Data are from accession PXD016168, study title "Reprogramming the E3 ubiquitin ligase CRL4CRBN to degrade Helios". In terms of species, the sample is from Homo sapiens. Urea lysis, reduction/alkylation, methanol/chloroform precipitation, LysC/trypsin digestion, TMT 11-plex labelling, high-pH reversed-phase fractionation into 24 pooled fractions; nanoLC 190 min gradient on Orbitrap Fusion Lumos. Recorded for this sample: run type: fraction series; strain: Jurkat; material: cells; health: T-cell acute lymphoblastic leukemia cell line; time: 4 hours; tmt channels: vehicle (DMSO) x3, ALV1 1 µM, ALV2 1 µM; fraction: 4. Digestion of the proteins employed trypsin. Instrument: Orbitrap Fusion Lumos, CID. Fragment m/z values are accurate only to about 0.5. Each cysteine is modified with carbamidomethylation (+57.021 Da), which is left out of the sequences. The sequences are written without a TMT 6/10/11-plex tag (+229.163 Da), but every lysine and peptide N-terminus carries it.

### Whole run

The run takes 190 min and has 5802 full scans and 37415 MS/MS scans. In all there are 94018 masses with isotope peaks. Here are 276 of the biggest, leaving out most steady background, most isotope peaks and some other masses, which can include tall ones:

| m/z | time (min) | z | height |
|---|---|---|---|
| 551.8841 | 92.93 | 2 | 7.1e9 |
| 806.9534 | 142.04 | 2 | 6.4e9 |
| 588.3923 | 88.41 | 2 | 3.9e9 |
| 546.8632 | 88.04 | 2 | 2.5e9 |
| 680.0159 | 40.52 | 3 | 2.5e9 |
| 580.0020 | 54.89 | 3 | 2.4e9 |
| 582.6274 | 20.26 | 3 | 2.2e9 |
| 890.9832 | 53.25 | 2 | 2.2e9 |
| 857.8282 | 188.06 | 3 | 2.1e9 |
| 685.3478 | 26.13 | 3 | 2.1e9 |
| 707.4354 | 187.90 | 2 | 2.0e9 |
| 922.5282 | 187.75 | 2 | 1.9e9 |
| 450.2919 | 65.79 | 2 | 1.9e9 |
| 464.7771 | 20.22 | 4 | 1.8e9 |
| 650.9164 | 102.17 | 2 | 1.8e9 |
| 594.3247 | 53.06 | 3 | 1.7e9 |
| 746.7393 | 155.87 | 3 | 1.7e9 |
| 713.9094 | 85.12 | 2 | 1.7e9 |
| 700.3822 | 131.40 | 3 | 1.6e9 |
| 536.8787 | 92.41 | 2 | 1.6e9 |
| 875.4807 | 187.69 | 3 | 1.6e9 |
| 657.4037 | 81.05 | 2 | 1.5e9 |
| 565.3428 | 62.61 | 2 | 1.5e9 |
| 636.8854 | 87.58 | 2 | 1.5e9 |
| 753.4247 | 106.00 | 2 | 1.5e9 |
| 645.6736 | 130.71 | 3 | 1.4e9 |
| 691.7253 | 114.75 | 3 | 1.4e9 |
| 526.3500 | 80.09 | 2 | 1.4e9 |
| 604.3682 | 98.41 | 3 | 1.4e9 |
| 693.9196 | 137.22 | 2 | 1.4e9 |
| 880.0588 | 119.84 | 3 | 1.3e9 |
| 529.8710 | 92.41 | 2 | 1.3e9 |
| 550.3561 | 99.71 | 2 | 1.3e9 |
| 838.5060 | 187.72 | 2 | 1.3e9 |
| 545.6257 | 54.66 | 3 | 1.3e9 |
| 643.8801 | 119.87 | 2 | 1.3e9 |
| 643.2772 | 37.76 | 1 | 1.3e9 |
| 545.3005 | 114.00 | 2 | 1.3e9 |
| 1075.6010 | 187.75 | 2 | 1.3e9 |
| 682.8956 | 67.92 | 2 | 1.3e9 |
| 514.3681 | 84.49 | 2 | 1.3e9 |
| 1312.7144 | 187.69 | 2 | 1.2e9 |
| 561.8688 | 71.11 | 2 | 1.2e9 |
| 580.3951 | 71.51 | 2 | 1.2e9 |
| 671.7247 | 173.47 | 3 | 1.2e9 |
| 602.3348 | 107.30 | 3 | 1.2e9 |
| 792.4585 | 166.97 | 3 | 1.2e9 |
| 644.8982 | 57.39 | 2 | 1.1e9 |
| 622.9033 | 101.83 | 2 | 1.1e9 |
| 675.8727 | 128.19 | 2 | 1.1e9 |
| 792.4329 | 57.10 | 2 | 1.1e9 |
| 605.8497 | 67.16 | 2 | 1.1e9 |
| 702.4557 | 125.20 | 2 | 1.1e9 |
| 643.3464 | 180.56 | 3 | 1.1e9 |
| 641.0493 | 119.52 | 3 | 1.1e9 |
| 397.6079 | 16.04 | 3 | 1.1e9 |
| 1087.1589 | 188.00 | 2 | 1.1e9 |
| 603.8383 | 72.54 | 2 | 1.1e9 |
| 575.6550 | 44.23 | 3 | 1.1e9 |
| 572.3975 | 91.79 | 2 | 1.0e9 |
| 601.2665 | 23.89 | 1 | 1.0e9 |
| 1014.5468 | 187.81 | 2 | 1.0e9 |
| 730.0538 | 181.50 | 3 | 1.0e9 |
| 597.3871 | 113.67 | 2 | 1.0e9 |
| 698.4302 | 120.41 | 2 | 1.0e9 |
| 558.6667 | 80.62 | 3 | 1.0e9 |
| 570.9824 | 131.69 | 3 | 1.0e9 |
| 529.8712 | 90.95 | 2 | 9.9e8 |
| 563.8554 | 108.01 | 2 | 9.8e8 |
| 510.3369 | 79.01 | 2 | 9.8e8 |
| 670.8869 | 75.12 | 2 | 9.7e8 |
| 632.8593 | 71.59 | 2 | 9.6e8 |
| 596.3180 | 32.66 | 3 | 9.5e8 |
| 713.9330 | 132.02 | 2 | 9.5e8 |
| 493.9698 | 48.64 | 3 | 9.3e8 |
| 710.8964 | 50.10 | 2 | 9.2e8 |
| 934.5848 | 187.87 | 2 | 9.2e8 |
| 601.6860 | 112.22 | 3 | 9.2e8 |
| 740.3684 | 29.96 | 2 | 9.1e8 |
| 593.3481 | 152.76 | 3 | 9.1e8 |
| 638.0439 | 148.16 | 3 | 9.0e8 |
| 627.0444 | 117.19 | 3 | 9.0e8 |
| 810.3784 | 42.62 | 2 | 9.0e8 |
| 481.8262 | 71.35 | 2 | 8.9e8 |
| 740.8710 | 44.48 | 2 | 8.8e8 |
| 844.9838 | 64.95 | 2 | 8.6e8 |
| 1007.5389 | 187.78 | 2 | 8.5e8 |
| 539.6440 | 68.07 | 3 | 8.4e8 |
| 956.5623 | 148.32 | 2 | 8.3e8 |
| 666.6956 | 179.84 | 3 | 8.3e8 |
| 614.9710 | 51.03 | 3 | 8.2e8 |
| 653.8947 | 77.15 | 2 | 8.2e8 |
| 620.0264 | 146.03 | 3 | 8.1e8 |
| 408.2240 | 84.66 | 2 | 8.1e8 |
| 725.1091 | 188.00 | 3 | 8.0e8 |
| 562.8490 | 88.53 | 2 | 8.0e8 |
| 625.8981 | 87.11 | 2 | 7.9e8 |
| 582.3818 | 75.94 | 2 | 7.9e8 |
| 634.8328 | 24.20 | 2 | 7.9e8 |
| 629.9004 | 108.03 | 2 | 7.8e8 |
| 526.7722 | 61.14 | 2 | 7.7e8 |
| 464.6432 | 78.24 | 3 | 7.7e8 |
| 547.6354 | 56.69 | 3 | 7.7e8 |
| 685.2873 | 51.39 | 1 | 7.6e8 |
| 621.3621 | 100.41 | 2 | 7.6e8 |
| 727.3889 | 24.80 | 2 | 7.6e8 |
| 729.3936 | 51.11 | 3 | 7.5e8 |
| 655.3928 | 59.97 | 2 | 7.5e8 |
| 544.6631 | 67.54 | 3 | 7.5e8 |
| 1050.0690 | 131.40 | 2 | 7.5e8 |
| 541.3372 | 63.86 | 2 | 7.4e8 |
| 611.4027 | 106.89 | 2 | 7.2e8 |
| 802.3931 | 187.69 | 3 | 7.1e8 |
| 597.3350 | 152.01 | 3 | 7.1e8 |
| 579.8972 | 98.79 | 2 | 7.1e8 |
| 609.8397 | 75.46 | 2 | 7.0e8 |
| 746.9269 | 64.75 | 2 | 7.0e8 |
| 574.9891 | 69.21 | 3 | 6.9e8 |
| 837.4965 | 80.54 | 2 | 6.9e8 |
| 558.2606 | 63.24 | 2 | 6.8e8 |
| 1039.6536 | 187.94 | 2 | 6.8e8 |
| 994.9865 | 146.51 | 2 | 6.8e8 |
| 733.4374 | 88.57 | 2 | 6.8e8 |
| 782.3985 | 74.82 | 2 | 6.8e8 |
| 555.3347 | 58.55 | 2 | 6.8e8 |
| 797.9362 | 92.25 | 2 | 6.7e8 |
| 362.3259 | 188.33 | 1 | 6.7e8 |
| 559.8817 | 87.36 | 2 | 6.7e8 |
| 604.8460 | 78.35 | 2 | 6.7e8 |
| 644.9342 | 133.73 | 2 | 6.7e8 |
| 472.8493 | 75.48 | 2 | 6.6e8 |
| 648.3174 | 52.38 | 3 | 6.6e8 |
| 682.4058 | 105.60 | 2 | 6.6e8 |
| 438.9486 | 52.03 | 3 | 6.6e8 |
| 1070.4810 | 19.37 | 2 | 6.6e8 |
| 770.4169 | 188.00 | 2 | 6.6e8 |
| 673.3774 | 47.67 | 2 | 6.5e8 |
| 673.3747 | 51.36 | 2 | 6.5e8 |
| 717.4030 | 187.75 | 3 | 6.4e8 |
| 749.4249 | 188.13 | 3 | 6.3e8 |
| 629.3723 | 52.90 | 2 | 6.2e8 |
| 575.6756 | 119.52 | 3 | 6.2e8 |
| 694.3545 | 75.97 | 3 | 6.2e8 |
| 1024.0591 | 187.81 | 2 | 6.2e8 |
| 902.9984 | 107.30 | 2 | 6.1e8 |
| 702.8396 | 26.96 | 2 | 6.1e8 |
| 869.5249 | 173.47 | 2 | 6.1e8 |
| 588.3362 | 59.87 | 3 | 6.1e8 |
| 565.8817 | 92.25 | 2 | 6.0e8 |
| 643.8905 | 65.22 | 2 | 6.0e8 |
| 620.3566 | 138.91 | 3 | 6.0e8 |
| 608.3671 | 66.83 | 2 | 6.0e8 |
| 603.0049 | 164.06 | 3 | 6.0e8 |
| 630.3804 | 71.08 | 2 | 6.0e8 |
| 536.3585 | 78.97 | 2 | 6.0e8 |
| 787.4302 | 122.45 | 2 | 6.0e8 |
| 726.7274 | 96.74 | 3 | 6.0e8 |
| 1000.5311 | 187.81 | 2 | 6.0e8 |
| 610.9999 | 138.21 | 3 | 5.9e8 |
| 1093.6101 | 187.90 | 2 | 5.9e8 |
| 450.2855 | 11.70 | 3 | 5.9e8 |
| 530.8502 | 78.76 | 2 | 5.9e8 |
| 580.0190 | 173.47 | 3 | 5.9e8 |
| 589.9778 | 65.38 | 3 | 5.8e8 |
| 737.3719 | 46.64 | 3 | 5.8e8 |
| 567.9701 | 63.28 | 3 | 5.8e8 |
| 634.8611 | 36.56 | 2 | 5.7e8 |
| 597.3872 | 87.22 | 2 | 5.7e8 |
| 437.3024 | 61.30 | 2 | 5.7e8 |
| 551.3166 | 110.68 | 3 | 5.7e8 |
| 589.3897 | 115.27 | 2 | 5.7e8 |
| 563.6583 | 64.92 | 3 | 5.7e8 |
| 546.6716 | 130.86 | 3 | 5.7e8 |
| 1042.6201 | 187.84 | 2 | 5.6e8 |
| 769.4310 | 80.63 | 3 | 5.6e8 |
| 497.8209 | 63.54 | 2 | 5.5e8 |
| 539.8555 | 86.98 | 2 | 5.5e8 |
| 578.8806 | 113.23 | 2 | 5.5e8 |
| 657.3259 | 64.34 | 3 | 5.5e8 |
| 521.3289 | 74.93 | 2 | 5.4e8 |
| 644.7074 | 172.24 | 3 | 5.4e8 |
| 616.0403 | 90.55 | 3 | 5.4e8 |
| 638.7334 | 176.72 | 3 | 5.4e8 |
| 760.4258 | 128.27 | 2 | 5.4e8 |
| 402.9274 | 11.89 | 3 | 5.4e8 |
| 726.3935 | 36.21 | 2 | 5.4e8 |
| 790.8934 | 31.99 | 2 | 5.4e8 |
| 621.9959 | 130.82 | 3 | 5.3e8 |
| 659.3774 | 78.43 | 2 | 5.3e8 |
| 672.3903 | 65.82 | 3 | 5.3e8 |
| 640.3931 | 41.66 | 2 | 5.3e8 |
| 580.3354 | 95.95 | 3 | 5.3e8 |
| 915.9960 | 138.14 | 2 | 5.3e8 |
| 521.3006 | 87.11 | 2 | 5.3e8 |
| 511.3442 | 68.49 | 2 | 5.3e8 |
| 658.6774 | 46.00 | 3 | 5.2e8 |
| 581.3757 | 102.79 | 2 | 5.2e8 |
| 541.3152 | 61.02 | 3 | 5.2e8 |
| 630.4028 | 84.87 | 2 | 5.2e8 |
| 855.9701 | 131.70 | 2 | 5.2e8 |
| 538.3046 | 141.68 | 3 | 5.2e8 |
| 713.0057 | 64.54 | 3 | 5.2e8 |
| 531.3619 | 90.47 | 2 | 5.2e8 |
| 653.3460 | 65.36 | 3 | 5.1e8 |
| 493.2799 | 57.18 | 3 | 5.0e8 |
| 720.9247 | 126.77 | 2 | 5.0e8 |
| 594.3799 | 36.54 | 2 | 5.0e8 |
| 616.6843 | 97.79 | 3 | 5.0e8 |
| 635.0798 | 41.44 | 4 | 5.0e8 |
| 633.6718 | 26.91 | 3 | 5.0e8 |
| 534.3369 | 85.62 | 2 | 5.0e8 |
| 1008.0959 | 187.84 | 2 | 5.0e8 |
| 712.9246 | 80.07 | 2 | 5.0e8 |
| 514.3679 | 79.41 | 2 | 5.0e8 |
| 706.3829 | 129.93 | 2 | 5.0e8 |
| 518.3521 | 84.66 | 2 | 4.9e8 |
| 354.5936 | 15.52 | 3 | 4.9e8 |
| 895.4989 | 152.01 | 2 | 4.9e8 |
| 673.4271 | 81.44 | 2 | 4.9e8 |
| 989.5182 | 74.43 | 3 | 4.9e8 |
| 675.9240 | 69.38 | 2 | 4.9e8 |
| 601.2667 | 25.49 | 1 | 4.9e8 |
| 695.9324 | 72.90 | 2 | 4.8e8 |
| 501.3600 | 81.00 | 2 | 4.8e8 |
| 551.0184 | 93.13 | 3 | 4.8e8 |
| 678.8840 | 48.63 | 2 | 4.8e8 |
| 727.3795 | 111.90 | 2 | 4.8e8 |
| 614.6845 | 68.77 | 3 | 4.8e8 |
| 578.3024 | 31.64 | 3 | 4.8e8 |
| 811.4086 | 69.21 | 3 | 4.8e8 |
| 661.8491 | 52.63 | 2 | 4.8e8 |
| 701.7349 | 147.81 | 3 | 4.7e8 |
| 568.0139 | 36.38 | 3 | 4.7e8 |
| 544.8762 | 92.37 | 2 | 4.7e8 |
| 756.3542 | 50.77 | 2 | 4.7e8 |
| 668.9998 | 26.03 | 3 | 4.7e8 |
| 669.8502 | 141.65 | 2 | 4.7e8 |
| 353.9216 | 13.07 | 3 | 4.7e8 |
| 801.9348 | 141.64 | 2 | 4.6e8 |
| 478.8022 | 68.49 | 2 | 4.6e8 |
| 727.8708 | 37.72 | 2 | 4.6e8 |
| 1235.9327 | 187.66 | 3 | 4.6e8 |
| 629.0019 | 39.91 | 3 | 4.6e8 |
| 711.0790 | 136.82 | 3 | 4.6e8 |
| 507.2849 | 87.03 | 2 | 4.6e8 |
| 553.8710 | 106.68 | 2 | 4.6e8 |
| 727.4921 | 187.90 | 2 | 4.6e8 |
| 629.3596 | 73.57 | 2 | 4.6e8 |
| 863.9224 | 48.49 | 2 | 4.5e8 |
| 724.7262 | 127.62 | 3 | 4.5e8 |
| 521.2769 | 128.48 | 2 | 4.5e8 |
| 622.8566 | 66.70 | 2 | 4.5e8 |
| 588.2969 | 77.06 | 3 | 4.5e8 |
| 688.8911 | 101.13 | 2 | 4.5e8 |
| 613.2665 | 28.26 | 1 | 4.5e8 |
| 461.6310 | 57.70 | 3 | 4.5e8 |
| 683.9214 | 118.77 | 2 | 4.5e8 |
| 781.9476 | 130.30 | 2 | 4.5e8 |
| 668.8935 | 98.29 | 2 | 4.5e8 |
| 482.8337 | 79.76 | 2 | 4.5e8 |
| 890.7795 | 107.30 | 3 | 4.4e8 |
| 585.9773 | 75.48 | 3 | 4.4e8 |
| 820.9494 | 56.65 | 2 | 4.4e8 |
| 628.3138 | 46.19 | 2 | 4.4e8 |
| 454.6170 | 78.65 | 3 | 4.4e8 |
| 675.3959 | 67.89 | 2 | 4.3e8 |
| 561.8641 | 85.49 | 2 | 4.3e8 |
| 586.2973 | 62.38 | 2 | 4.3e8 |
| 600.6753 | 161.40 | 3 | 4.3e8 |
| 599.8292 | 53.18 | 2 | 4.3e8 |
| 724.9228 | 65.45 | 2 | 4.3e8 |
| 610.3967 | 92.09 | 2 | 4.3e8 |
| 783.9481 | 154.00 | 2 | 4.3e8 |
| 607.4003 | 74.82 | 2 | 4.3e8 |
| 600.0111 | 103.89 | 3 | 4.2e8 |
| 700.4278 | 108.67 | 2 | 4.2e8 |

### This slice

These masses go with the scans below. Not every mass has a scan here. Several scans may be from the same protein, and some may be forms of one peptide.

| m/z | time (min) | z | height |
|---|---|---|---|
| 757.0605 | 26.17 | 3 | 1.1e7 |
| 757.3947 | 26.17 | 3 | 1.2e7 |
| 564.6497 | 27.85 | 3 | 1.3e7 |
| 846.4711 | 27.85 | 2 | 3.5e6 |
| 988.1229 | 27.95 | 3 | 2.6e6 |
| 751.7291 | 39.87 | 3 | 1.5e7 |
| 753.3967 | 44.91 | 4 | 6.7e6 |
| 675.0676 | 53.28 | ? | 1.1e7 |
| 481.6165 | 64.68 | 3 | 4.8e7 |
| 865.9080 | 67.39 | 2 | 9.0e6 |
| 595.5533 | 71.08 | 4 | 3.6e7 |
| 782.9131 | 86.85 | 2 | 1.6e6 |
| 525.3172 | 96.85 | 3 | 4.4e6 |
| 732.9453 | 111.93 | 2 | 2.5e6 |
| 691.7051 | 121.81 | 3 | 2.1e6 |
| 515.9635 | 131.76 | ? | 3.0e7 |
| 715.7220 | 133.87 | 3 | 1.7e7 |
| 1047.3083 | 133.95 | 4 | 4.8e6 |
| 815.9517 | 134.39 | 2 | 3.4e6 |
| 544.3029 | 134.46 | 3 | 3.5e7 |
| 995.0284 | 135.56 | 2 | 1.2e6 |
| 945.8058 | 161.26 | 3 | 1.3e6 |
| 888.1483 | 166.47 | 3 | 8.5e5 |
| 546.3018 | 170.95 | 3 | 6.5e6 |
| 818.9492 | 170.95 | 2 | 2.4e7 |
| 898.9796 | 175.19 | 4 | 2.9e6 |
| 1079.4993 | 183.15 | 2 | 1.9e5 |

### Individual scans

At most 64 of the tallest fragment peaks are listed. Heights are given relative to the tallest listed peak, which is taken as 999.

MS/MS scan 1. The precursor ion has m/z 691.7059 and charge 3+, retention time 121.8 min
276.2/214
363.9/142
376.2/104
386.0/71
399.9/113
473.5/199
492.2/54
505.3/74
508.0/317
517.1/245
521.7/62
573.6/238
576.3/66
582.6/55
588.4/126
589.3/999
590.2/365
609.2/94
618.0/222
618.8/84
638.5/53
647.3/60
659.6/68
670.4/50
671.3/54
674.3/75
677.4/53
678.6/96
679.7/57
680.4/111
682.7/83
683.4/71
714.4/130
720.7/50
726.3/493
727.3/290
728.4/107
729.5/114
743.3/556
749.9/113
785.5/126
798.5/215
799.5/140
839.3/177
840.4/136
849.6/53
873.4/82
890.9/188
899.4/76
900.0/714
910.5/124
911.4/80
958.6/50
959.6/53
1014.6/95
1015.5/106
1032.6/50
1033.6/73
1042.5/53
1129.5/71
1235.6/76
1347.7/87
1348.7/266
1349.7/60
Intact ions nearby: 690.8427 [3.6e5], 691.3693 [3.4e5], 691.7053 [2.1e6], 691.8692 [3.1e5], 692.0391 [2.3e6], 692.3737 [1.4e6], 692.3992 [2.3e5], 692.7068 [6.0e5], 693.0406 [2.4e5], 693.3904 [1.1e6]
Interpreted peaks:
276.2  y2
492.2  y4
589.3  y5
726.3  y6
363.9  y6^2
839.3  y7
910.5  y8
521.7  y9^2
638.5  y11^2
873.4  y16^2
588.4  b4
798.5  b6
399.9  b6^2
473.5  b7^2
1032.6  b8
517.1  b8^2
618.0  b10^2
1347.7  b11
674.3  b11^2
899.4  b15^2
1014.6  b8-18
508.0  b8-18^2
573.6  b9-18^2
743.3  y13^2 or b12^2
890.9  b15-18^2 or b15-17^2
590.2  y5 13C
727.3  y6 13C
799.5  b6 13C
911.4  y8 13C
Best candidate: VTTGPIFSMALHPSETR
Confidence: 99%
From: WD repeat-containing protein 76 (WDR76, Q9H967)

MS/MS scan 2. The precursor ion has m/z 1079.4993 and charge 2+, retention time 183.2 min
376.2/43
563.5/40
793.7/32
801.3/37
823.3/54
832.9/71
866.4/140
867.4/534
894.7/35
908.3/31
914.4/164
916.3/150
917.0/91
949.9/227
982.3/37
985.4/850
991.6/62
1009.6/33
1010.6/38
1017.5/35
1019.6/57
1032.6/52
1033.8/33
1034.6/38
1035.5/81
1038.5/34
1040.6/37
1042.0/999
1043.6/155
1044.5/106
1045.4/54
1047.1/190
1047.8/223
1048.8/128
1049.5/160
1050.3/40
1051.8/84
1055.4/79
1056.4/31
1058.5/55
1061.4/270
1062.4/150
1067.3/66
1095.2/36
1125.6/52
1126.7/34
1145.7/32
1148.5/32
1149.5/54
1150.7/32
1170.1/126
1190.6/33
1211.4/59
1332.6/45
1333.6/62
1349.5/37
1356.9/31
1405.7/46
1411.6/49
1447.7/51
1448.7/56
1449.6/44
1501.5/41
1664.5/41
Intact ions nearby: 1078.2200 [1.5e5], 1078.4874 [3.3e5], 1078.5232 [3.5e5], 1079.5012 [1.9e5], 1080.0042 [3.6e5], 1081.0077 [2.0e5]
Interpreted peaks: nothing assigned
Best candidate: no reliable match

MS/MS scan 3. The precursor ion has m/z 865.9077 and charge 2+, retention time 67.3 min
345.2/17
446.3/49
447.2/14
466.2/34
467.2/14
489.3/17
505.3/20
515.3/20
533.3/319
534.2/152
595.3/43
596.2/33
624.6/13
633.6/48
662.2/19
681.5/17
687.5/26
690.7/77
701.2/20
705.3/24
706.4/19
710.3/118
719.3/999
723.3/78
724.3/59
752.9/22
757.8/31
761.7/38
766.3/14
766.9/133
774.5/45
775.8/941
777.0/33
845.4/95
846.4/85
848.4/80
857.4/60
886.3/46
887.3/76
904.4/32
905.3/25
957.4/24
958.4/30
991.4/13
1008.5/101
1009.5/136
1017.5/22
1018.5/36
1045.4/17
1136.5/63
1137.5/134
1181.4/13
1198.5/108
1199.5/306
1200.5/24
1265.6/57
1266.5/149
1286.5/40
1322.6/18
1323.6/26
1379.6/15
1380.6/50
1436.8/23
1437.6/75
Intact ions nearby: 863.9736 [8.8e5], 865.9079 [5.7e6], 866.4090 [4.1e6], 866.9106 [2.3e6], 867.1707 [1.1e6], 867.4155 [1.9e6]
Interpreted peaks:
466.2  y5
595.3  y6
723.3  y7
886.3  y8
957.4  y9
1198.5  y12
345.2  b1
446.3  b2
533.3  b3
687.5  b5
845.4  b7
1008.5  b8
1136.5  b9
1265.6  b10
1322.6  b11
1379.6  b12
1436.8  b13
705.3  y7-18
515.3  b3-18
505.3  a3
447.2  b2 13C
467.2  y5 13C
534.2  b3 13C
Best candidate: DTSPGSAYQEGGGLY
Confidence: 99%
From: 26S proteasome non-ATPase regulatory subunit 1 (PSMD1, Q99460)

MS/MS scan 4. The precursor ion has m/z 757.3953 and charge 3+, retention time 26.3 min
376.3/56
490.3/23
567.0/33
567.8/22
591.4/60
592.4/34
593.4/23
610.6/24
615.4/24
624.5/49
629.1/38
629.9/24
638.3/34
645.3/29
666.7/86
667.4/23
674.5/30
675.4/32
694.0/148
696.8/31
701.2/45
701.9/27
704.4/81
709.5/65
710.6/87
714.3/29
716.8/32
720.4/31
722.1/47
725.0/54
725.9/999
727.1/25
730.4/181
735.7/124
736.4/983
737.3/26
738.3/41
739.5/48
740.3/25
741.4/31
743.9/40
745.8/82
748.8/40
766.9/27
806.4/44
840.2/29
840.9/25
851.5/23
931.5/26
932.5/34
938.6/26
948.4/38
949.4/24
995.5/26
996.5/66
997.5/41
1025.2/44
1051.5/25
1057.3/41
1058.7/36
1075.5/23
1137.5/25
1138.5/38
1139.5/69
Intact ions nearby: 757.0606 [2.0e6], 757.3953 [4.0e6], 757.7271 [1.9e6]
Interpreted peaks:
376.3  y1
490.3  y2
591.4  y3
738.3  y4
851.5  y5
995.5  y7
1137.5  b9
666.7  b11^2
931.5  b7-18
Best candidate: GFQGTTQTSHGSLM[+15.9949]TNK at M+1
Confidence: 90%
From: Terminal nucleotidyltransferase 4B (TENT4B, Q8NDF8)

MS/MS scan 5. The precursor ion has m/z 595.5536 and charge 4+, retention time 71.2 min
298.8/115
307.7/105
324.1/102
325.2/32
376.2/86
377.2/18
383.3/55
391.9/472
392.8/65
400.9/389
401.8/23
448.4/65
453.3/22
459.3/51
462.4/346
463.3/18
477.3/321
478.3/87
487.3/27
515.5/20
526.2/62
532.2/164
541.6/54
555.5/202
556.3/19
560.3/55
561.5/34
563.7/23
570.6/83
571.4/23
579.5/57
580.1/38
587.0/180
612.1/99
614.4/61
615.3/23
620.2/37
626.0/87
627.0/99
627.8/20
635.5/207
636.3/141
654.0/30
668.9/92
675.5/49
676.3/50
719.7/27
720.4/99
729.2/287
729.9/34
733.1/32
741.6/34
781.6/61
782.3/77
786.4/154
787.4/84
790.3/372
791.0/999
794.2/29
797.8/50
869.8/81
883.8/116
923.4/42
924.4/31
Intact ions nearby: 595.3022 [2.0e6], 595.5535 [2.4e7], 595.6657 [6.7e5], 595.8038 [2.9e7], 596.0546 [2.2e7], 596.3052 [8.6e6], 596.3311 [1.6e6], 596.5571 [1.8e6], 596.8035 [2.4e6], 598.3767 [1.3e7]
Interpreted peaks:
376.2  y1
477.3  y2
614.4  y3
307.7  y3^2
400.9  y4^2
579.5  y7^2
729.2  y9^2
560.3  b3
786.4  b5
923.4  b6
462.4  b6^2
555.5  b7^2
612.1  b8^2
733.1  b10^2
790.3  b11^2
883.8  b12^2
459.3  y2-18
627.0  y8-18^2
532.2  a3 or y10^3
377.2  y1 13C
478.3  y2 13C
615.3  y3 13C
787.4  b5 13C
924.4  b6 13C
Best candidate: ENSPEHWLQNDWHTK
Confidence: 99%
From: Mediator of RNA polymerase II transcription subunit 23 (MED23, Q9ULK4)

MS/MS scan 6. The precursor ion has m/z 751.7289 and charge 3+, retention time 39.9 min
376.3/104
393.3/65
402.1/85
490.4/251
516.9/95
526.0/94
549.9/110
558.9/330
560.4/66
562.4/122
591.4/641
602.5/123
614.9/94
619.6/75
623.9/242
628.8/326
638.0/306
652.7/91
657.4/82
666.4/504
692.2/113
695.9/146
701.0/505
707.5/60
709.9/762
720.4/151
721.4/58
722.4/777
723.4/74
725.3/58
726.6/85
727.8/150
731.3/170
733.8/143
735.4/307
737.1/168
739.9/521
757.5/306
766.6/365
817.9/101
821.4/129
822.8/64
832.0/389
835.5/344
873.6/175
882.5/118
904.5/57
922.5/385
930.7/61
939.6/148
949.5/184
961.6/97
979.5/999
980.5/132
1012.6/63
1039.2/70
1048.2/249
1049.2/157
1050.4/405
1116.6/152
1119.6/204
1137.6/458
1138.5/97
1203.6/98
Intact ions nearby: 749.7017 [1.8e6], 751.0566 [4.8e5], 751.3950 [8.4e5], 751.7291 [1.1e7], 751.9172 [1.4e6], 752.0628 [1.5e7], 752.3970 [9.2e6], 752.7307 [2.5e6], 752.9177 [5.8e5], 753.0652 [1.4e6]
Interpreted peaks:
376.3  y1
490.4  y2
591.4  y3
722.4  y4
835.5  y5
922.5  y6
979.5  y7
1116.6  y8
558.9  y8^2
1203.6  y9
602.5  y9^2
817.9  y13^2
562.4  b3
720.4  b5
821.4  b6
949.5  b7
526.0  b8^2
1137.6  b9
638.0  b10^2
666.4  b11^2
709.9  b12^2
766.6  b13^2
832.0  b14^2
882.5  b15^2
939.6  b16^2
904.5  y6-18
961.6  y7-18
549.9  y8-18^2
516.9  b8-18^2
1119.6  b9-18
560.4  b9-18^2
628.8  b10-18^2
657.4  b11-18^2
701.0  b12-18^2
757.5  b13-18^2
822.8  b14-18^2
873.6  b15-18^2
930.7  b16-18^2
721.4  b5 13C
723.4  y4 13C
980.5  y7 13C
1138.5  b9 13C
Best candidate: GFQGTTQTSHGSLMTNK
Confidence: 99%
From: Terminal nucleotidyltransferase 4B (TENT4B, Q8NDF8)

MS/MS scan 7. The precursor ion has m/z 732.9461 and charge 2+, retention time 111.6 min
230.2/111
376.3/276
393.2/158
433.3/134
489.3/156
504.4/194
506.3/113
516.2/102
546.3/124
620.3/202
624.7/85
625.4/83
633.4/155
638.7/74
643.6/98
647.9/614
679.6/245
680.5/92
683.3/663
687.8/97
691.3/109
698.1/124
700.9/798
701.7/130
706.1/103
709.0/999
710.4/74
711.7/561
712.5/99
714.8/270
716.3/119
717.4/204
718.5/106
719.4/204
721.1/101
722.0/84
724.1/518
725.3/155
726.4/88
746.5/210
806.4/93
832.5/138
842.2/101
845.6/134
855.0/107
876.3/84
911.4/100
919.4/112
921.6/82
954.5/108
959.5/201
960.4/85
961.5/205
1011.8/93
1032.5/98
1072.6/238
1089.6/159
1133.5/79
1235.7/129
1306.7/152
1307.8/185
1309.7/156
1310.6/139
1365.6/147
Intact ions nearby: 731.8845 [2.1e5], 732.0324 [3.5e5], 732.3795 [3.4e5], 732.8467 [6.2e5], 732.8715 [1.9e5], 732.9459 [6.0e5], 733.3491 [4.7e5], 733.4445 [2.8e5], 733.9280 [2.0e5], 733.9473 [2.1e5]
Interpreted peaks:
376.3  y1
504.4  y2
633.4  y3
746.5  y4
845.6  y5
959.5  y6
1072.6  y7
393.2  b1
506.3  b2
620.3  b3
719.4  b4
832.5  b5
961.5  b6
1089.6  b7
724.1  parent-18^2
960.4  y6 13C
Best candidate: YLNVLEQK
Confidence: 99%
From: Coatomer subunit gamma-1 (COPG1, Q9Y678)

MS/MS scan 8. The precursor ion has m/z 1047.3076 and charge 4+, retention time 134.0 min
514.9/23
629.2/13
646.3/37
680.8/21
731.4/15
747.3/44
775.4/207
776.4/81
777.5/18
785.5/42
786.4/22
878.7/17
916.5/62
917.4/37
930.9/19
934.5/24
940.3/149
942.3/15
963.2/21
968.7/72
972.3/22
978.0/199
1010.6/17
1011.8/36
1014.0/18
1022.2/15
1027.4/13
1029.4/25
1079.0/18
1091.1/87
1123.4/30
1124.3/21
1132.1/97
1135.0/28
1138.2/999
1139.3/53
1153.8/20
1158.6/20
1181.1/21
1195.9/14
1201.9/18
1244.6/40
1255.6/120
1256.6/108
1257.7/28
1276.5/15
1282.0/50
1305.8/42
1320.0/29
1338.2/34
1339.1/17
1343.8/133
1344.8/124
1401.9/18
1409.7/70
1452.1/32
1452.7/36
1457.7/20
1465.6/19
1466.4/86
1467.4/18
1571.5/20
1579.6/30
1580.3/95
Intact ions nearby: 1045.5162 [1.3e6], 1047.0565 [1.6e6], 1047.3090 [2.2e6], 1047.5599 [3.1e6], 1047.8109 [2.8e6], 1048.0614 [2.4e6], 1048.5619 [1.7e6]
Interpreted peaks:
785.5  y8
916.5  y9
1158.6  y11
1255.6  y12
1579.6  y30^2
646.3  b4
775.4  b5
514.9  b7^2
940.3  b24^3
978.0  b25^3
776.4  b5 13C
786.4  y8 13C
917.4  y9 13C
1256.6  y12 13C
Best candidate: NSSQEPRPTLSNTIQRPQLGPTANLPLEMGSGQLAPR at M+1
Confidence: 75%
Lower-ranked matches: NSSQEPRPTLSN[+0.9840]TIQRPQLGPTANLPLEMGSGQLAPR (5%); another sequence or form (20%)
From: Aryl hydrocarbon receptor nuclear translocator (ARNT, P27540), if the peptide is right

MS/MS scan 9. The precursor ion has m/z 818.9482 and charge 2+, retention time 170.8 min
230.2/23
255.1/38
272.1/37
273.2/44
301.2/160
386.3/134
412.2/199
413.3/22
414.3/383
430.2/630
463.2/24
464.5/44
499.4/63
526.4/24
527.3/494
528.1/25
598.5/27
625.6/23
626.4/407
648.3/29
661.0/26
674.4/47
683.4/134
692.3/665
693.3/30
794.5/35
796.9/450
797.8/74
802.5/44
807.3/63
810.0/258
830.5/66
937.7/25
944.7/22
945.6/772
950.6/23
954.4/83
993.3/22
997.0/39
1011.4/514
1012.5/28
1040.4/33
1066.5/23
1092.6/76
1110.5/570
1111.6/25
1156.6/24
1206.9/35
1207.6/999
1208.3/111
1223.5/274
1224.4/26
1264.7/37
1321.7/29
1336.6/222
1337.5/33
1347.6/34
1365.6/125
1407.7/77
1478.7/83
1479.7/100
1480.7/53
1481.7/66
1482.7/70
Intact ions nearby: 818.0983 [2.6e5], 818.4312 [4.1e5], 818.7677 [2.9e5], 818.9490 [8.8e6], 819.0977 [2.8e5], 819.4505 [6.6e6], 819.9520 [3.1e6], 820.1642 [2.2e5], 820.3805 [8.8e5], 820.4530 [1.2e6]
Interpreted peaks:
272.1  y2
430.2  y4
692.3  y6
807.3  y7
954.4  y8
1011.4  y9
1110.5  y10
1223.5  y11
1336.6  y12
301.2  b1
414.3  b2
527.3  b3
626.4  b4
683.4  b5
830.5  b6
945.6  b7
1207.6  b9
1264.7  b10
1365.6  b11
255.1  y2-17
412.2  y4-18
993.3  y9-18
1347.6  b11-18
273.2  a1
386.3  a2
499.4  a3
598.5  a4
802.5  a6
810.0  parent-18^2
693.3  y6 13C
1012.5  y9 13C
1111.6  y10 13C
1224.4  y11 13C
1337.5  y12 13C
Best candidate: ALIVGFDFDGTPR
Confidence: 99%
From: Proteasome subunit alpha type-7 (PSMA7, O14818)

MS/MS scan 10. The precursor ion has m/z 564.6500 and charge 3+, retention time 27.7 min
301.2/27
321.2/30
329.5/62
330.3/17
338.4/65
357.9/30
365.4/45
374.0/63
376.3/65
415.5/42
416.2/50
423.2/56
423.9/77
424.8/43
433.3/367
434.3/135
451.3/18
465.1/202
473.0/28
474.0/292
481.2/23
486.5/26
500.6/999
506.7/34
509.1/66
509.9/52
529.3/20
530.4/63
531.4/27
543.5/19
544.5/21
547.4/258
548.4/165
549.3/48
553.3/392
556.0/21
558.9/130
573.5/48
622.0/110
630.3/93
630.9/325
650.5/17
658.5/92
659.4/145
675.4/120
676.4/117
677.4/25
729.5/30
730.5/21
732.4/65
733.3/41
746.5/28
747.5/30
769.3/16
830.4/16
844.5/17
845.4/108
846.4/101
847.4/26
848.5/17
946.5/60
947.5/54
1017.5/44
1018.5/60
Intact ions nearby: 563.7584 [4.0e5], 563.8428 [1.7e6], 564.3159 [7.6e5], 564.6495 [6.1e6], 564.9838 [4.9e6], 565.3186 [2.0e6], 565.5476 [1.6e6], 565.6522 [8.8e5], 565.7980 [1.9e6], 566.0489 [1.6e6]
Interpreted peaks:
376.3  y1
433.3  y2
547.4  y3
675.4  y4
746.5  y5
301.2  b1
416.2  b2
732.4  b6
845.4  b7
946.5  b8
474.0  b8^2
1017.5  b9
529.3  y3-18
530.4  y3-17
658.5  y4-17
500.6  b9-18^2
558.9  parent-18^3
434.3  y2 13C
531.4  y3-17 13C
733.3  b6 13C
Best candidate: AN[+0.9840]GTSALTAQNGK
Confidence: 99%
From: Nucleolar and coiled-body phosphoprotein 1 (NOLC1, Q14978)

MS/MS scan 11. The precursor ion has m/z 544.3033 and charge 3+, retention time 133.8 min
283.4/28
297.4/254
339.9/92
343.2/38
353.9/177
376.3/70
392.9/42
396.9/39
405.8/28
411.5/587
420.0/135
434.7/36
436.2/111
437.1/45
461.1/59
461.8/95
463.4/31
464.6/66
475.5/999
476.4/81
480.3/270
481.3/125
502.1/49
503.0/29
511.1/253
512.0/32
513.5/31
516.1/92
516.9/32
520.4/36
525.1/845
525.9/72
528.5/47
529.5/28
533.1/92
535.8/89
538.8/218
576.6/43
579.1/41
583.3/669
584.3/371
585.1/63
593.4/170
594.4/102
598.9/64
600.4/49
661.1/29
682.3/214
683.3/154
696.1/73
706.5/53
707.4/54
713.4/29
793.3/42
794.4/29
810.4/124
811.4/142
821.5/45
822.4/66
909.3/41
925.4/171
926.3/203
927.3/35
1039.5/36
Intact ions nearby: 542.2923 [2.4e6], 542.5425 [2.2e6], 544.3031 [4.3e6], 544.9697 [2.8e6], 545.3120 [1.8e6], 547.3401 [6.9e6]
Interpreted peaks:
436.2  y3
583.3  y4
682.3  y5
810.4  y6
405.8  y6^2
925.4  y7
463.4  y7^2
343.2  b1
480.3  b2
593.4  b3
297.4  b3^2
706.5  b4
353.9  b4^2
821.5  b5
411.5  b5^2
475.5  b6^2
525.1  b7^2
437.1  y3 13C
Best candidate: LHLLDQVFCTR
Confidence: 99%
From: FYVE, RhoGEF and PH domain-containing protein 3 (FGD3, Q5JSP0)

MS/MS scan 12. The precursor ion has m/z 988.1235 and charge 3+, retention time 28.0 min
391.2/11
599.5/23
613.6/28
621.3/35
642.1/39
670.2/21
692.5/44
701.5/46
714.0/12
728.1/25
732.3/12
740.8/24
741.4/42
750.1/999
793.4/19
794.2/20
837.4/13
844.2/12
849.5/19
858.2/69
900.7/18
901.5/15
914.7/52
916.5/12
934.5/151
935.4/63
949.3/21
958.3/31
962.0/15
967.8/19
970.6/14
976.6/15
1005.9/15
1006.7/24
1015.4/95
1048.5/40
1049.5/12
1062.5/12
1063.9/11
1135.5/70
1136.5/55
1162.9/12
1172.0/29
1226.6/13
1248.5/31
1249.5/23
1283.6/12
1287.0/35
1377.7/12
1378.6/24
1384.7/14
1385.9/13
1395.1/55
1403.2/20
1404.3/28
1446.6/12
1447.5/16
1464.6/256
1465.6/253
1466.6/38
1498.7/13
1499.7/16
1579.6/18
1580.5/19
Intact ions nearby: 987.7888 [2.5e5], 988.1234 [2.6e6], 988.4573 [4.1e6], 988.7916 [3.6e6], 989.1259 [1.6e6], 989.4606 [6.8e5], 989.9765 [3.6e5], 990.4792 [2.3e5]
Interpreted peaks:
621.3  y5
934.5  y8
1048.5  y9
1135.5  y10
1248.5  y11
1464.6  y13
692.5  b11^2
1498.7  b12
750.1  b12^2
914.7  b15^2
1015.4  b17^2
1287.0  b22^2
1395.1  b24^2
740.8  b12-18^2
935.4  y8 13C
1049.5  y9 13C
1136.5  y10 13C
1249.5  y11 13C
1465.6  y13 13C
Best candidate: RGPNYTSGYGTN[+0.9840]SELSNPSETESER
Confidence: 70%
Lower-ranked matches: RGPN[+0.9840]YTSGYGTNSELSNPSETESER (20%)
From: RNA-binding protein FXR1 (FXR1, P51114)

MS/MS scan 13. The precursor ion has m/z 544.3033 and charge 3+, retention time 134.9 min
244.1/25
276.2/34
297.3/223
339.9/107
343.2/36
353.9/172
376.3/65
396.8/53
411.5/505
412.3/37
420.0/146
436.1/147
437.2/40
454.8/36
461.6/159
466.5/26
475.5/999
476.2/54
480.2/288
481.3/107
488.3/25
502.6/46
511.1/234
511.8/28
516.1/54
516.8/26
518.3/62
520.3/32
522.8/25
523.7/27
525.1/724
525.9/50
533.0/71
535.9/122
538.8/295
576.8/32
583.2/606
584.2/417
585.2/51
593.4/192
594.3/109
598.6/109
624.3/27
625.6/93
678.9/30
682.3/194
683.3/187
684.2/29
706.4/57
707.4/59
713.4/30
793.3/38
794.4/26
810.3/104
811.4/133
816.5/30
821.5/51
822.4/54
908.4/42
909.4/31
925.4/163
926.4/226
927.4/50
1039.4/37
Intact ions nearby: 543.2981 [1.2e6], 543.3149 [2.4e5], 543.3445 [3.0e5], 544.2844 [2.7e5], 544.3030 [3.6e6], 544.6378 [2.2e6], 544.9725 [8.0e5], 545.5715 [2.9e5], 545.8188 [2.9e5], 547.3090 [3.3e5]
Same precursor as scan 11. The peaks in common include scan 11's b5^2, b6^2, b7^2, y3, y4, y5, y6 and y7.
Interpreted peaks:
276.2  y2
436.1  y3
583.2  y4
682.3  y5
810.3  y6
925.4  y7
343.2  b1
480.2  b2
593.4  b3
297.3  b3^2
706.4  b4
353.9  b4^2
821.5  b5
411.5  b5^2
475.5  b6^2
525.1  b7^2
598.6  b8^2
908.4  y7-17
437.2  y3 13C
481.3  b2 13C
909.4  y7-17 13C
Best candidate: LHLLDQVFCTR
Confidence: 99%
From: FYVE, RhoGEF and PH domain-containing protein 3 (FGD3, Q5JSP0)

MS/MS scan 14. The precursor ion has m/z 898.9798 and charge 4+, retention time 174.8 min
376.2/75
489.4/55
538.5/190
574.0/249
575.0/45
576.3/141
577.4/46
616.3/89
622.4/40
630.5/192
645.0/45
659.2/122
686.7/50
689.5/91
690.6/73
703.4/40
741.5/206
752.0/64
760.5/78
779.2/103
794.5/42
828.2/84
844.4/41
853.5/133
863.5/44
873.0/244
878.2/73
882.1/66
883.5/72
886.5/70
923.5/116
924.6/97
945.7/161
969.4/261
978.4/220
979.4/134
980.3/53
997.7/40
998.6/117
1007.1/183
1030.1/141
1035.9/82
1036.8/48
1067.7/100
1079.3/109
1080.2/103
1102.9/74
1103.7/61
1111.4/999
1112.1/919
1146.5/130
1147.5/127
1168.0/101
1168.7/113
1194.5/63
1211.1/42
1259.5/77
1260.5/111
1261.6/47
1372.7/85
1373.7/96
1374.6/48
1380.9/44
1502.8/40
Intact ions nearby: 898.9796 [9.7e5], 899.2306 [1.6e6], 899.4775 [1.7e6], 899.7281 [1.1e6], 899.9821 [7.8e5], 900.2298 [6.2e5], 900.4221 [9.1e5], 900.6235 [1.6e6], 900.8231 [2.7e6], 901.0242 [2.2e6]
Interpreted peaks:
376.2  y1
489.4  y2
576.3  y3
689.5  y4
760.5  y5
923.5  y6
998.6  y15^2
1111.4  y17^2
1168.0  y18^2
616.3  b4
703.4  b5
863.5  b6
978.4  b7
538.5  b8^2
1146.5  b9
574.0  b9^2
1259.5  b10
630.5  b10^2
1372.7  b11
577.4  y3 13C
979.4  b7 13C
Best candidate: DTGISCDPALLPEPNHVM[+15.9949]LNHLYALSIK
Confidence: 99%
From: 5'-AMP-activated protein kinase subunit beta-1 (PRKAB1, Q9Y478)

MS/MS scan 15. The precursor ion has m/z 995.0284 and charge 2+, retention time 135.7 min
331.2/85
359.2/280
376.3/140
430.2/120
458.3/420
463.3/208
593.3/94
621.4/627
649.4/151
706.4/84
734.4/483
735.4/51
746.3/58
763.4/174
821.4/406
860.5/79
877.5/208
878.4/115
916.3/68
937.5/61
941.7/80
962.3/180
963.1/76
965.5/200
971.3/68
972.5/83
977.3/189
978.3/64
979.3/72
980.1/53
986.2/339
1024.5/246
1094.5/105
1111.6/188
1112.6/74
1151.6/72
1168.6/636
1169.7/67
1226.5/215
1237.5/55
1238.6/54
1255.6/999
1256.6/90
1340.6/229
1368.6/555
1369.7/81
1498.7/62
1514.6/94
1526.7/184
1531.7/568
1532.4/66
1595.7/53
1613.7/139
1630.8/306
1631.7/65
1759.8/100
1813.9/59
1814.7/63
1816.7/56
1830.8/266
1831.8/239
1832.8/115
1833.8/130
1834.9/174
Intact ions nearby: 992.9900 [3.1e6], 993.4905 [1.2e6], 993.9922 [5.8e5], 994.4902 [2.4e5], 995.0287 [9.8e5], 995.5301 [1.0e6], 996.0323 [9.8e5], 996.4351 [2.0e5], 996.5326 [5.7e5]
Interpreted peaks:
376.3  y1
463.3  y2
649.4  y3
763.4  y4
877.5  y5
1024.5  y6
1111.6  y7
1168.6  y8
1255.6  y9
1368.6  y10
1531.7  y11
1630.8  y12
359.2  b1
458.3  b2
621.4  b3
734.4  b4
821.4  b5
965.5  b7
1112.6  b8
1226.5  b9
1340.6  b10
1526.7  b11
1613.7  b12
746.3  y4-17
1151.6  y8-17
1237.5  y9-18
1514.6  y11-17
1595.7  b12-18
331.2  a1
430.2  a2
593.3  a3
706.4  a4
937.5  a7
1498.7  a11
1094.5  b8-18 or y7-17
986.2  parent-18^2
735.4  b4 13C
1169.7  y8 13C
1256.6  y9 13C
1369.7  y10 13C
1631.7  y12 13C
Best candidate: EVYLSGSFNNWSK
Confidence: 99%
From: 5'-AMP-activated protein kinase subunit beta-1 (PRKAB1, Q9Y478)

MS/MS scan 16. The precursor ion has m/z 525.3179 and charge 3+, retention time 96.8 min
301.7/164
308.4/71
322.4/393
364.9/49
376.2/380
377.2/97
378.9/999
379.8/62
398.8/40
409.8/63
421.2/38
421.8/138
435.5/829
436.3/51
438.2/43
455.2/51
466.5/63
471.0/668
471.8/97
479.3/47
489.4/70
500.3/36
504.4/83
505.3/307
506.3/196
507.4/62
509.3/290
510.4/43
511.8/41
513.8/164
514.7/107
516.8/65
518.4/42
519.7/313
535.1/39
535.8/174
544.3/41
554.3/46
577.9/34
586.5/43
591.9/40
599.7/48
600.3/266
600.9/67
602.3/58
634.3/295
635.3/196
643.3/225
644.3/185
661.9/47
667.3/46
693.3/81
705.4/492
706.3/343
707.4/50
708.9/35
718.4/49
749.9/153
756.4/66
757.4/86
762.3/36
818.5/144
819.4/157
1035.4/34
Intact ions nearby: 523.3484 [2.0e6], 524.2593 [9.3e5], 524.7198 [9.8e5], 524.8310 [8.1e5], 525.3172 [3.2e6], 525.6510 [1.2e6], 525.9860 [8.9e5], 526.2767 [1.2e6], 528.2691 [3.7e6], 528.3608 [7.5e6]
Interpreted peaks:
376.2  y1
505.3  y2
634.3  y3
705.4  y4
818.5  y5
409.8  y5^2
643.3  b3
322.4  b3^2
756.4  b4
378.9  b4^2
435.5  b5^2
471.0  b6^2
535.8  b7^2
600.3  b8^2
377.2  y1 13C
Best candidate: LYHLLAEEK
Confidence: 99%
From: TIR domain-containing adapter molecule 1 (TICAM1, Q8IUC6)

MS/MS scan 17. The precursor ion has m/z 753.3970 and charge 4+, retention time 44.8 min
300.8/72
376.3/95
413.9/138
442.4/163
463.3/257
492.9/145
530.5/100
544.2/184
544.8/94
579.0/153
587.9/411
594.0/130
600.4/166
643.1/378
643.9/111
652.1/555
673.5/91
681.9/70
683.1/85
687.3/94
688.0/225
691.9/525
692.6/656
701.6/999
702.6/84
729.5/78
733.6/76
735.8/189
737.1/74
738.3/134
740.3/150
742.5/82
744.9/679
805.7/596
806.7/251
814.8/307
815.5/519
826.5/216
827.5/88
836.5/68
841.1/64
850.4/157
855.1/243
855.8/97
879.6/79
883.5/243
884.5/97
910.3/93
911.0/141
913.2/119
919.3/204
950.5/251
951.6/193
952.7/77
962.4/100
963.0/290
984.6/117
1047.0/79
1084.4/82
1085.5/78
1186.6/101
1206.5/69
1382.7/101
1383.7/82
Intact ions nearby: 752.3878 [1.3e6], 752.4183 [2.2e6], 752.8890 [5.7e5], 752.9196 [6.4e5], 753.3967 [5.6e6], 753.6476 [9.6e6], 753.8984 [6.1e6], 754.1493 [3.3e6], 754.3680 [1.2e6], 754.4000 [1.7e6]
Interpreted peaks:
376.3  y1
463.3  y2
600.4  y3
300.8  y3^2
729.5  y4
826.5  y5
413.9  y5^2
883.5  y6
442.4  y6^2
984.6  y7
492.9  y7^2
1186.6  y9
594.0  y9^2
1382.7  y11
691.9  y11^2
805.7  y13^2
919.3  y15^2
962.4  y16^2
688.0  y17^3
836.5  b6
950.5  b7
544.2  b8^2
587.9  b9^2
652.1  b10^2
701.6  b11^2
814.8  b13^2
913.2  b15^2
1206.5  b21^2
850.4  b22^3
827.5  y5 13C
884.5  y6 13C
951.6  b7 13C
Best candidate: DGLASYNHSQVVQPVTTTGPEHSK
Confidence: 99%
From: Aryl hydrocarbon receptor nuclear translocator (ARNT, P27540)

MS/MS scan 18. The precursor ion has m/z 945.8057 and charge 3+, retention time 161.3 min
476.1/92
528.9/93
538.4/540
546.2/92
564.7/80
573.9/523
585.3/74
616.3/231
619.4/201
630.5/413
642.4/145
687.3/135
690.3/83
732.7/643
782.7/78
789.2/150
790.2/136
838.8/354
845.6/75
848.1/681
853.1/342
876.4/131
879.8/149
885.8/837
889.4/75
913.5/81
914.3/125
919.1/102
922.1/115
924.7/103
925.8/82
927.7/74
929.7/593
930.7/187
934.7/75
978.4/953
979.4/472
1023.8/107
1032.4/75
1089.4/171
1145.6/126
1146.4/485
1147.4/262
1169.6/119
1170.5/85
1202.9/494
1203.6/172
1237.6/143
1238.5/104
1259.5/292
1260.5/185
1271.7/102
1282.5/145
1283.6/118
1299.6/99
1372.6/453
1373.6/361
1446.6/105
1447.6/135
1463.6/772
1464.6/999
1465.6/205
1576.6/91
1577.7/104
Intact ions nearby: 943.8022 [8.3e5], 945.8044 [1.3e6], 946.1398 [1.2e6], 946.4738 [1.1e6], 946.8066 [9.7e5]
Relative to scan 14, the neutral mass is about 757.49 Da lighter. Shared peaks include scan 14's b4, b7, b8^2, b9, b9^2, b10 and b11. Shifted by that mass, divided by the ion's charge: that scan's y15^2 to 619.4 (y10^2 here), y17^2 to 732.7 (y12^2 here), y18^2 to 789.2 (y13^2 here).
Interpreted peaks:
546.2  y4
889.4  y7
1237.6  y10
619.4  y10^2
1463.6  y12
732.7  y12^2
1576.6  y13
789.2  y13^2
845.6  y14^2
929.7  y16^2
616.3  b4
978.4  b7
538.4  b8^2
1146.4  b9
573.9  b9^2
1259.5  b10
1372.6  b11
687.3  b11^2
1023.8  b17^2
1089.4  b18^2
1145.6  b19^2
1202.9  b20^2
885.8  b22^3
1446.6  y12-17
848.1  b21^3 or b14^2
979.4  b7 13C
1147.4  b9 13C
1238.5  y10 13C
1260.5  b10 13C
1373.6  b11 13C
1577.7  y13 13C
Best candidate: DTGISCDPALLPEPNHVMLNHLY
Confidence: 99%
From: 5'-AMP-activated protein kinase subunit beta-1 (PRKAB1, Q9Y478)

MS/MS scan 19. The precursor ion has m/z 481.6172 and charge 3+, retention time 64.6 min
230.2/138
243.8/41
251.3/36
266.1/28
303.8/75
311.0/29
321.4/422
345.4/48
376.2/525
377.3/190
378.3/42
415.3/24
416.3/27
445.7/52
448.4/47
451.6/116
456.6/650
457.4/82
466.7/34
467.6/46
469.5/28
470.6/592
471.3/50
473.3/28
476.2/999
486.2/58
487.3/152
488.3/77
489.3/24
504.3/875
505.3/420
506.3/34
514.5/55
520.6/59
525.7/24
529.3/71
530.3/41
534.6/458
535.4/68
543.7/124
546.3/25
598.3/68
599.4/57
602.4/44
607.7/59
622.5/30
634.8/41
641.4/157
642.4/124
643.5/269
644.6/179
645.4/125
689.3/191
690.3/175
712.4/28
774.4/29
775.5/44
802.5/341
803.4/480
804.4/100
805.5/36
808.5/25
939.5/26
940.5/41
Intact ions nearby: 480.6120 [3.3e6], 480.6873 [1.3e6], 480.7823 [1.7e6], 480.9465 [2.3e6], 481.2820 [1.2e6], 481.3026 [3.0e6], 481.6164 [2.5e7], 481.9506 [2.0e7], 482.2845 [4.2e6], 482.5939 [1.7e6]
Interpreted peaks:
376.2  y1
504.3  y2
641.4  y3
321.4  y3^2
514.5  y6^2
416.3  b1
529.3  b2
689.3  b3
802.5  b4
939.5  b5
470.6  b5^2
534.6  b6^2
487.3  y2-17
377.3  y1 13C
Best candidate: WLCLHQK
Confidence: 99%
From: Mitochondrial ribonuclease P catalytic subunit (PRORP, O15091)

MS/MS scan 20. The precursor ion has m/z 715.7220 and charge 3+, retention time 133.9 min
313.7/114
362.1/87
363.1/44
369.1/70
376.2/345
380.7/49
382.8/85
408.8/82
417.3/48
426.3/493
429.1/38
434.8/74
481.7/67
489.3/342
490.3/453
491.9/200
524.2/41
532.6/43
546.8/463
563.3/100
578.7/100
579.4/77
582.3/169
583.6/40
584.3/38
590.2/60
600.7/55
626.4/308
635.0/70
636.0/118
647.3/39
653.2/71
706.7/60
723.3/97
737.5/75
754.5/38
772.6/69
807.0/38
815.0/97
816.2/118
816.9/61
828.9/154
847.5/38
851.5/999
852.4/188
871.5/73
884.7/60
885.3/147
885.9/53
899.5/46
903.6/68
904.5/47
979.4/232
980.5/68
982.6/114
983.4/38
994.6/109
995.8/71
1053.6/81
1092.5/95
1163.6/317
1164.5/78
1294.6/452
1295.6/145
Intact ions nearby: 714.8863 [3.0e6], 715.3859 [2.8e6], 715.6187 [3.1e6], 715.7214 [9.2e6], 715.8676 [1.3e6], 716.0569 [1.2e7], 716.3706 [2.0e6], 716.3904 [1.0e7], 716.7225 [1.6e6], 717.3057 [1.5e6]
Interpreted peaks:
376.2  y1
489.3  y2
626.4  y3
313.7  y3^2
754.5  y4
851.5  y5
982.6  y6
491.9  y6^2
1053.6  y7
563.3  b2
723.3  b3
362.1  b3^2
979.4  b5
490.3  b5^2
1092.5  b6
546.8  b6^2
1163.6  b7
582.3  b7^2
1294.6  b8
828.9  b11^2
426.3  y5^2 or b4^2
885.3  b12^2 or y12^2
852.4  y5 13C
980.5  b5 13C
983.4  y6 13C
1164.5  b7 13C
1295.6  b8 13C
Best candidate: FWCQQLAMPQHIK
Confidence: 99%
From: E3 ubiquitin-protein ligase Itchy homolog (ITCH, Q96J02)

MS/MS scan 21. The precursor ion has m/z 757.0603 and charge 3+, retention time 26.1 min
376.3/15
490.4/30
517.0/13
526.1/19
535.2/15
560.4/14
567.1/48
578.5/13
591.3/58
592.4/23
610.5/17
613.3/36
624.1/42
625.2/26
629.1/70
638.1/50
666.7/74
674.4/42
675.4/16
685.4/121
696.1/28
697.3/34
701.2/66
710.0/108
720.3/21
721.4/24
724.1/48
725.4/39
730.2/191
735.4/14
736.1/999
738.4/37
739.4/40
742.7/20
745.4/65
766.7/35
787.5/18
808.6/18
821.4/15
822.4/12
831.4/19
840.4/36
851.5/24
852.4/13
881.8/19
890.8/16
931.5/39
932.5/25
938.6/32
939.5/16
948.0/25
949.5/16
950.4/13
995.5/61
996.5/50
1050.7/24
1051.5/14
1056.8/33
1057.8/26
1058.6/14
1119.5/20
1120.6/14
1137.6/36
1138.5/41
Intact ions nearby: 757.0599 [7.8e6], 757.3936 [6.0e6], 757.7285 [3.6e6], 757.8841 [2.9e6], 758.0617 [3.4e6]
Against scan 6, the neutral mass is about 15.99 Da heavier. Shared peaks include that scan's b9, b12^2, y2 and y3. Moved by the same mass: that scan's y4 to 738.4, y5 to 851.5, y7 to 995.5.
Interpreted peaks:
490.4  y2
591.3  y3
738.4  y4
851.5  y5
995.5  y7
1050.7  b8
1137.6  b9
710.0  b12^2
721.4  y4-17
931.5  b7-18
592.4  y3 13C
852.4  y5 13C
Best candidate: GFQGTTQTSHGSLM[+15.9949]TNK
Confidence: 99%
From: Terminal nucleotidyltransferase 4B (TENT4B, Q8NDF8)

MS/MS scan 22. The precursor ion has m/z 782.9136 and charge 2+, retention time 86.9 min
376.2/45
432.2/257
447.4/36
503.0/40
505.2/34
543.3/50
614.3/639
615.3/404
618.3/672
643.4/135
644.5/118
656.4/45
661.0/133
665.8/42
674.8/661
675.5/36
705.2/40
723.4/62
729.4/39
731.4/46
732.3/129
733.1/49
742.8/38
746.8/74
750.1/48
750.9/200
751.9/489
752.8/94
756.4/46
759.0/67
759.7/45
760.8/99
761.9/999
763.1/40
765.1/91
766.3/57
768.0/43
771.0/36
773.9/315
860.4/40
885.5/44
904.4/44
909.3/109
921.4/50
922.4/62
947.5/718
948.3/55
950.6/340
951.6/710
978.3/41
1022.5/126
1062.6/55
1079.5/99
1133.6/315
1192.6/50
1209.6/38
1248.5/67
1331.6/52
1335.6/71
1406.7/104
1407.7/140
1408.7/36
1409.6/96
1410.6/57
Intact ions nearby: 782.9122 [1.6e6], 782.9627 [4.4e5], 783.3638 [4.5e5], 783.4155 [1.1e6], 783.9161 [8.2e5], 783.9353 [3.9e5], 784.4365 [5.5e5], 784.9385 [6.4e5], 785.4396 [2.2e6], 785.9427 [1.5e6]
Interpreted peaks:
543.3  y5
656.4  y6
860.4  y8
947.5  y9
1062.6  y10
1133.6  y11
1248.5  y12
432.2  b2
618.3  b4
705.2  b5
909.3  b7
1022.5  b8
1079.5  b9
1192.6  b10
674.8  b11^2
1331.6  b11-17
773.9  parent-18^2
Best candidate: SDADSGFLGLRPT
Confidence: 99%
From: Ribosome biogenesis protein NOP53 (NOP53, Q9NZM5)

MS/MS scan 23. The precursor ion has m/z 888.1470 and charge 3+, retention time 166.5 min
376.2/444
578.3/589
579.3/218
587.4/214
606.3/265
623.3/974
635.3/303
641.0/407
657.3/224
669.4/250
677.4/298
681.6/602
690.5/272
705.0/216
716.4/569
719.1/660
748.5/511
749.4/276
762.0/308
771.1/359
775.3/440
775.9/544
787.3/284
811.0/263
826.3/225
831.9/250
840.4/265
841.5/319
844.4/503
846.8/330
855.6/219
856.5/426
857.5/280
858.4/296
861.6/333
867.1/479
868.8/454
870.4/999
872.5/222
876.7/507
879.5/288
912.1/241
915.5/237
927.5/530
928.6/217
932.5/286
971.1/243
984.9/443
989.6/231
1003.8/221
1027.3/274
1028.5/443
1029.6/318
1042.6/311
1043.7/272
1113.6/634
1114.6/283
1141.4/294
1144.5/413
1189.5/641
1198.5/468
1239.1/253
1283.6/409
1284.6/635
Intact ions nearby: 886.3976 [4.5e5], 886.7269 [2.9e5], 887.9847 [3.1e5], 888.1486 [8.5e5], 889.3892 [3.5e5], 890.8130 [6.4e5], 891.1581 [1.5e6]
Interpreted peaks:
376.2  y1
606.3  y3
677.4  y4
840.4  y5
927.5  y6
1113.6  y7
1283.6  y9
811.0  y12^2
846.8  y13^2
1003.8  y16^2
669.4  y16^3
657.3  b4
858.4  b6
1042.6  b8
641.0  b10^2
690.5  b11^2
719.1  b12^2
775.3  b13^2
868.8  b14^2
912.1  b15^2
1144.5  b19^2
928.6  y6 13C
1114.6  y7 13C
Best candidate: AQIDSNIAHTVGLWSYATEK
Confidence: 99%
From: Trafficking protein particle complex subunit 10 (TRAPPC10, P48553)

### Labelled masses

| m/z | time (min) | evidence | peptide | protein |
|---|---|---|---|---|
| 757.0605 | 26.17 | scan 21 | GFQGTTQTSHGSLM[+15.9949]TNK | TENT4B |
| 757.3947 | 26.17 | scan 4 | GFQGTTQTSHGSLM[+15.9949]TNK at M+1 | TENT4B |
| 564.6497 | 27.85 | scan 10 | AN[+0.9840]GTSALTAQNGK | NOLC1 |
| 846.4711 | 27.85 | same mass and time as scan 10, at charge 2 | AN[+0.9840]GTSALTAQNGK | NOLC1 |
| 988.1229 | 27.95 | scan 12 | RGPNYTSGYGTN[+0.9840]SELSNPSETESER (site uncertain) | FXR1 |
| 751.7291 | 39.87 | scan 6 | GFQGTTQTSHGSLMTNK | TENT4B |
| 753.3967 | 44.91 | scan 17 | DGLASYNHSQVVQPVTTTGPEHSK | ARNT |
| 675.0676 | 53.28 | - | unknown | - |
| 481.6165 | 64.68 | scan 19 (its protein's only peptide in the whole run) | WLCLHQK | PRORP (rests on one peptide) |
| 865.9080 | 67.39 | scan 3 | DTSPGSAYQEGGGLY | PSMD1 |
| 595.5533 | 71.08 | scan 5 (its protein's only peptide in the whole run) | ENSPEHWLQNDWHTK | MED23 (rests on one peptide) |
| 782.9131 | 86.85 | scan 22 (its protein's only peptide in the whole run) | SDADSGFLGLRPT | NOP53 (rests on one peptide) |
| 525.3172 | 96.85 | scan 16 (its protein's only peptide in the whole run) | LYHLLAEEK | TICAM1 (rests on one peptide) |
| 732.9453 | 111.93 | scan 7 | YLNVLEQK | COPG1 |
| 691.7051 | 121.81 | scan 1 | VTTGPIFSMALHPSETR | WDR76 |
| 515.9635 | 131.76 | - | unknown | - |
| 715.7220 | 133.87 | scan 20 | FWCQQLAMPQHIK | ITCH |
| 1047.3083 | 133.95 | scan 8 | NSSQEPRPTLSNTIQRPQLGPTANLPLEMGSGQLAPR at M+1 (uncertain) | ARNT, if the peptide is right |
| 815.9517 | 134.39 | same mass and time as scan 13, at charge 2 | LHLLDQVFCTR | FGD3 |
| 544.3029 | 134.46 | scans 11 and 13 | LHLLDQVFCTR | FGD3 |
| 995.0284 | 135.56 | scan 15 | EVYLSGSFNNWSK | PRKAB1 |
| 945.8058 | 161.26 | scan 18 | DTGISCDPALLPEPNHVMLNHLY | PRKAB1 |
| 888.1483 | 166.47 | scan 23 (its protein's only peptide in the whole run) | AQIDSNIAHTVGLWSYATEK | TRAPPC10 (rests on one peptide) |
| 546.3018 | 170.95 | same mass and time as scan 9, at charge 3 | ALIVGFDFDGTPR | PSMA7 |
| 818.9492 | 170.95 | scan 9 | ALIVGFDFDGTPR | PSMA7 |
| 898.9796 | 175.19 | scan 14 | DTGISCDPALLPEPNHVM[+15.9949]LNHLYALSIK | PRKAB1 |
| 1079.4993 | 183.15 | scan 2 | unknown | - |

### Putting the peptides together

- Scans 14, 15 and 18: 3 peptides of 5'-AMP-activated protein kinase subunit beta-1 (PRKAB1, Q9Y478). These scans cover residues 90-102 and 218-245 of its 270 residues.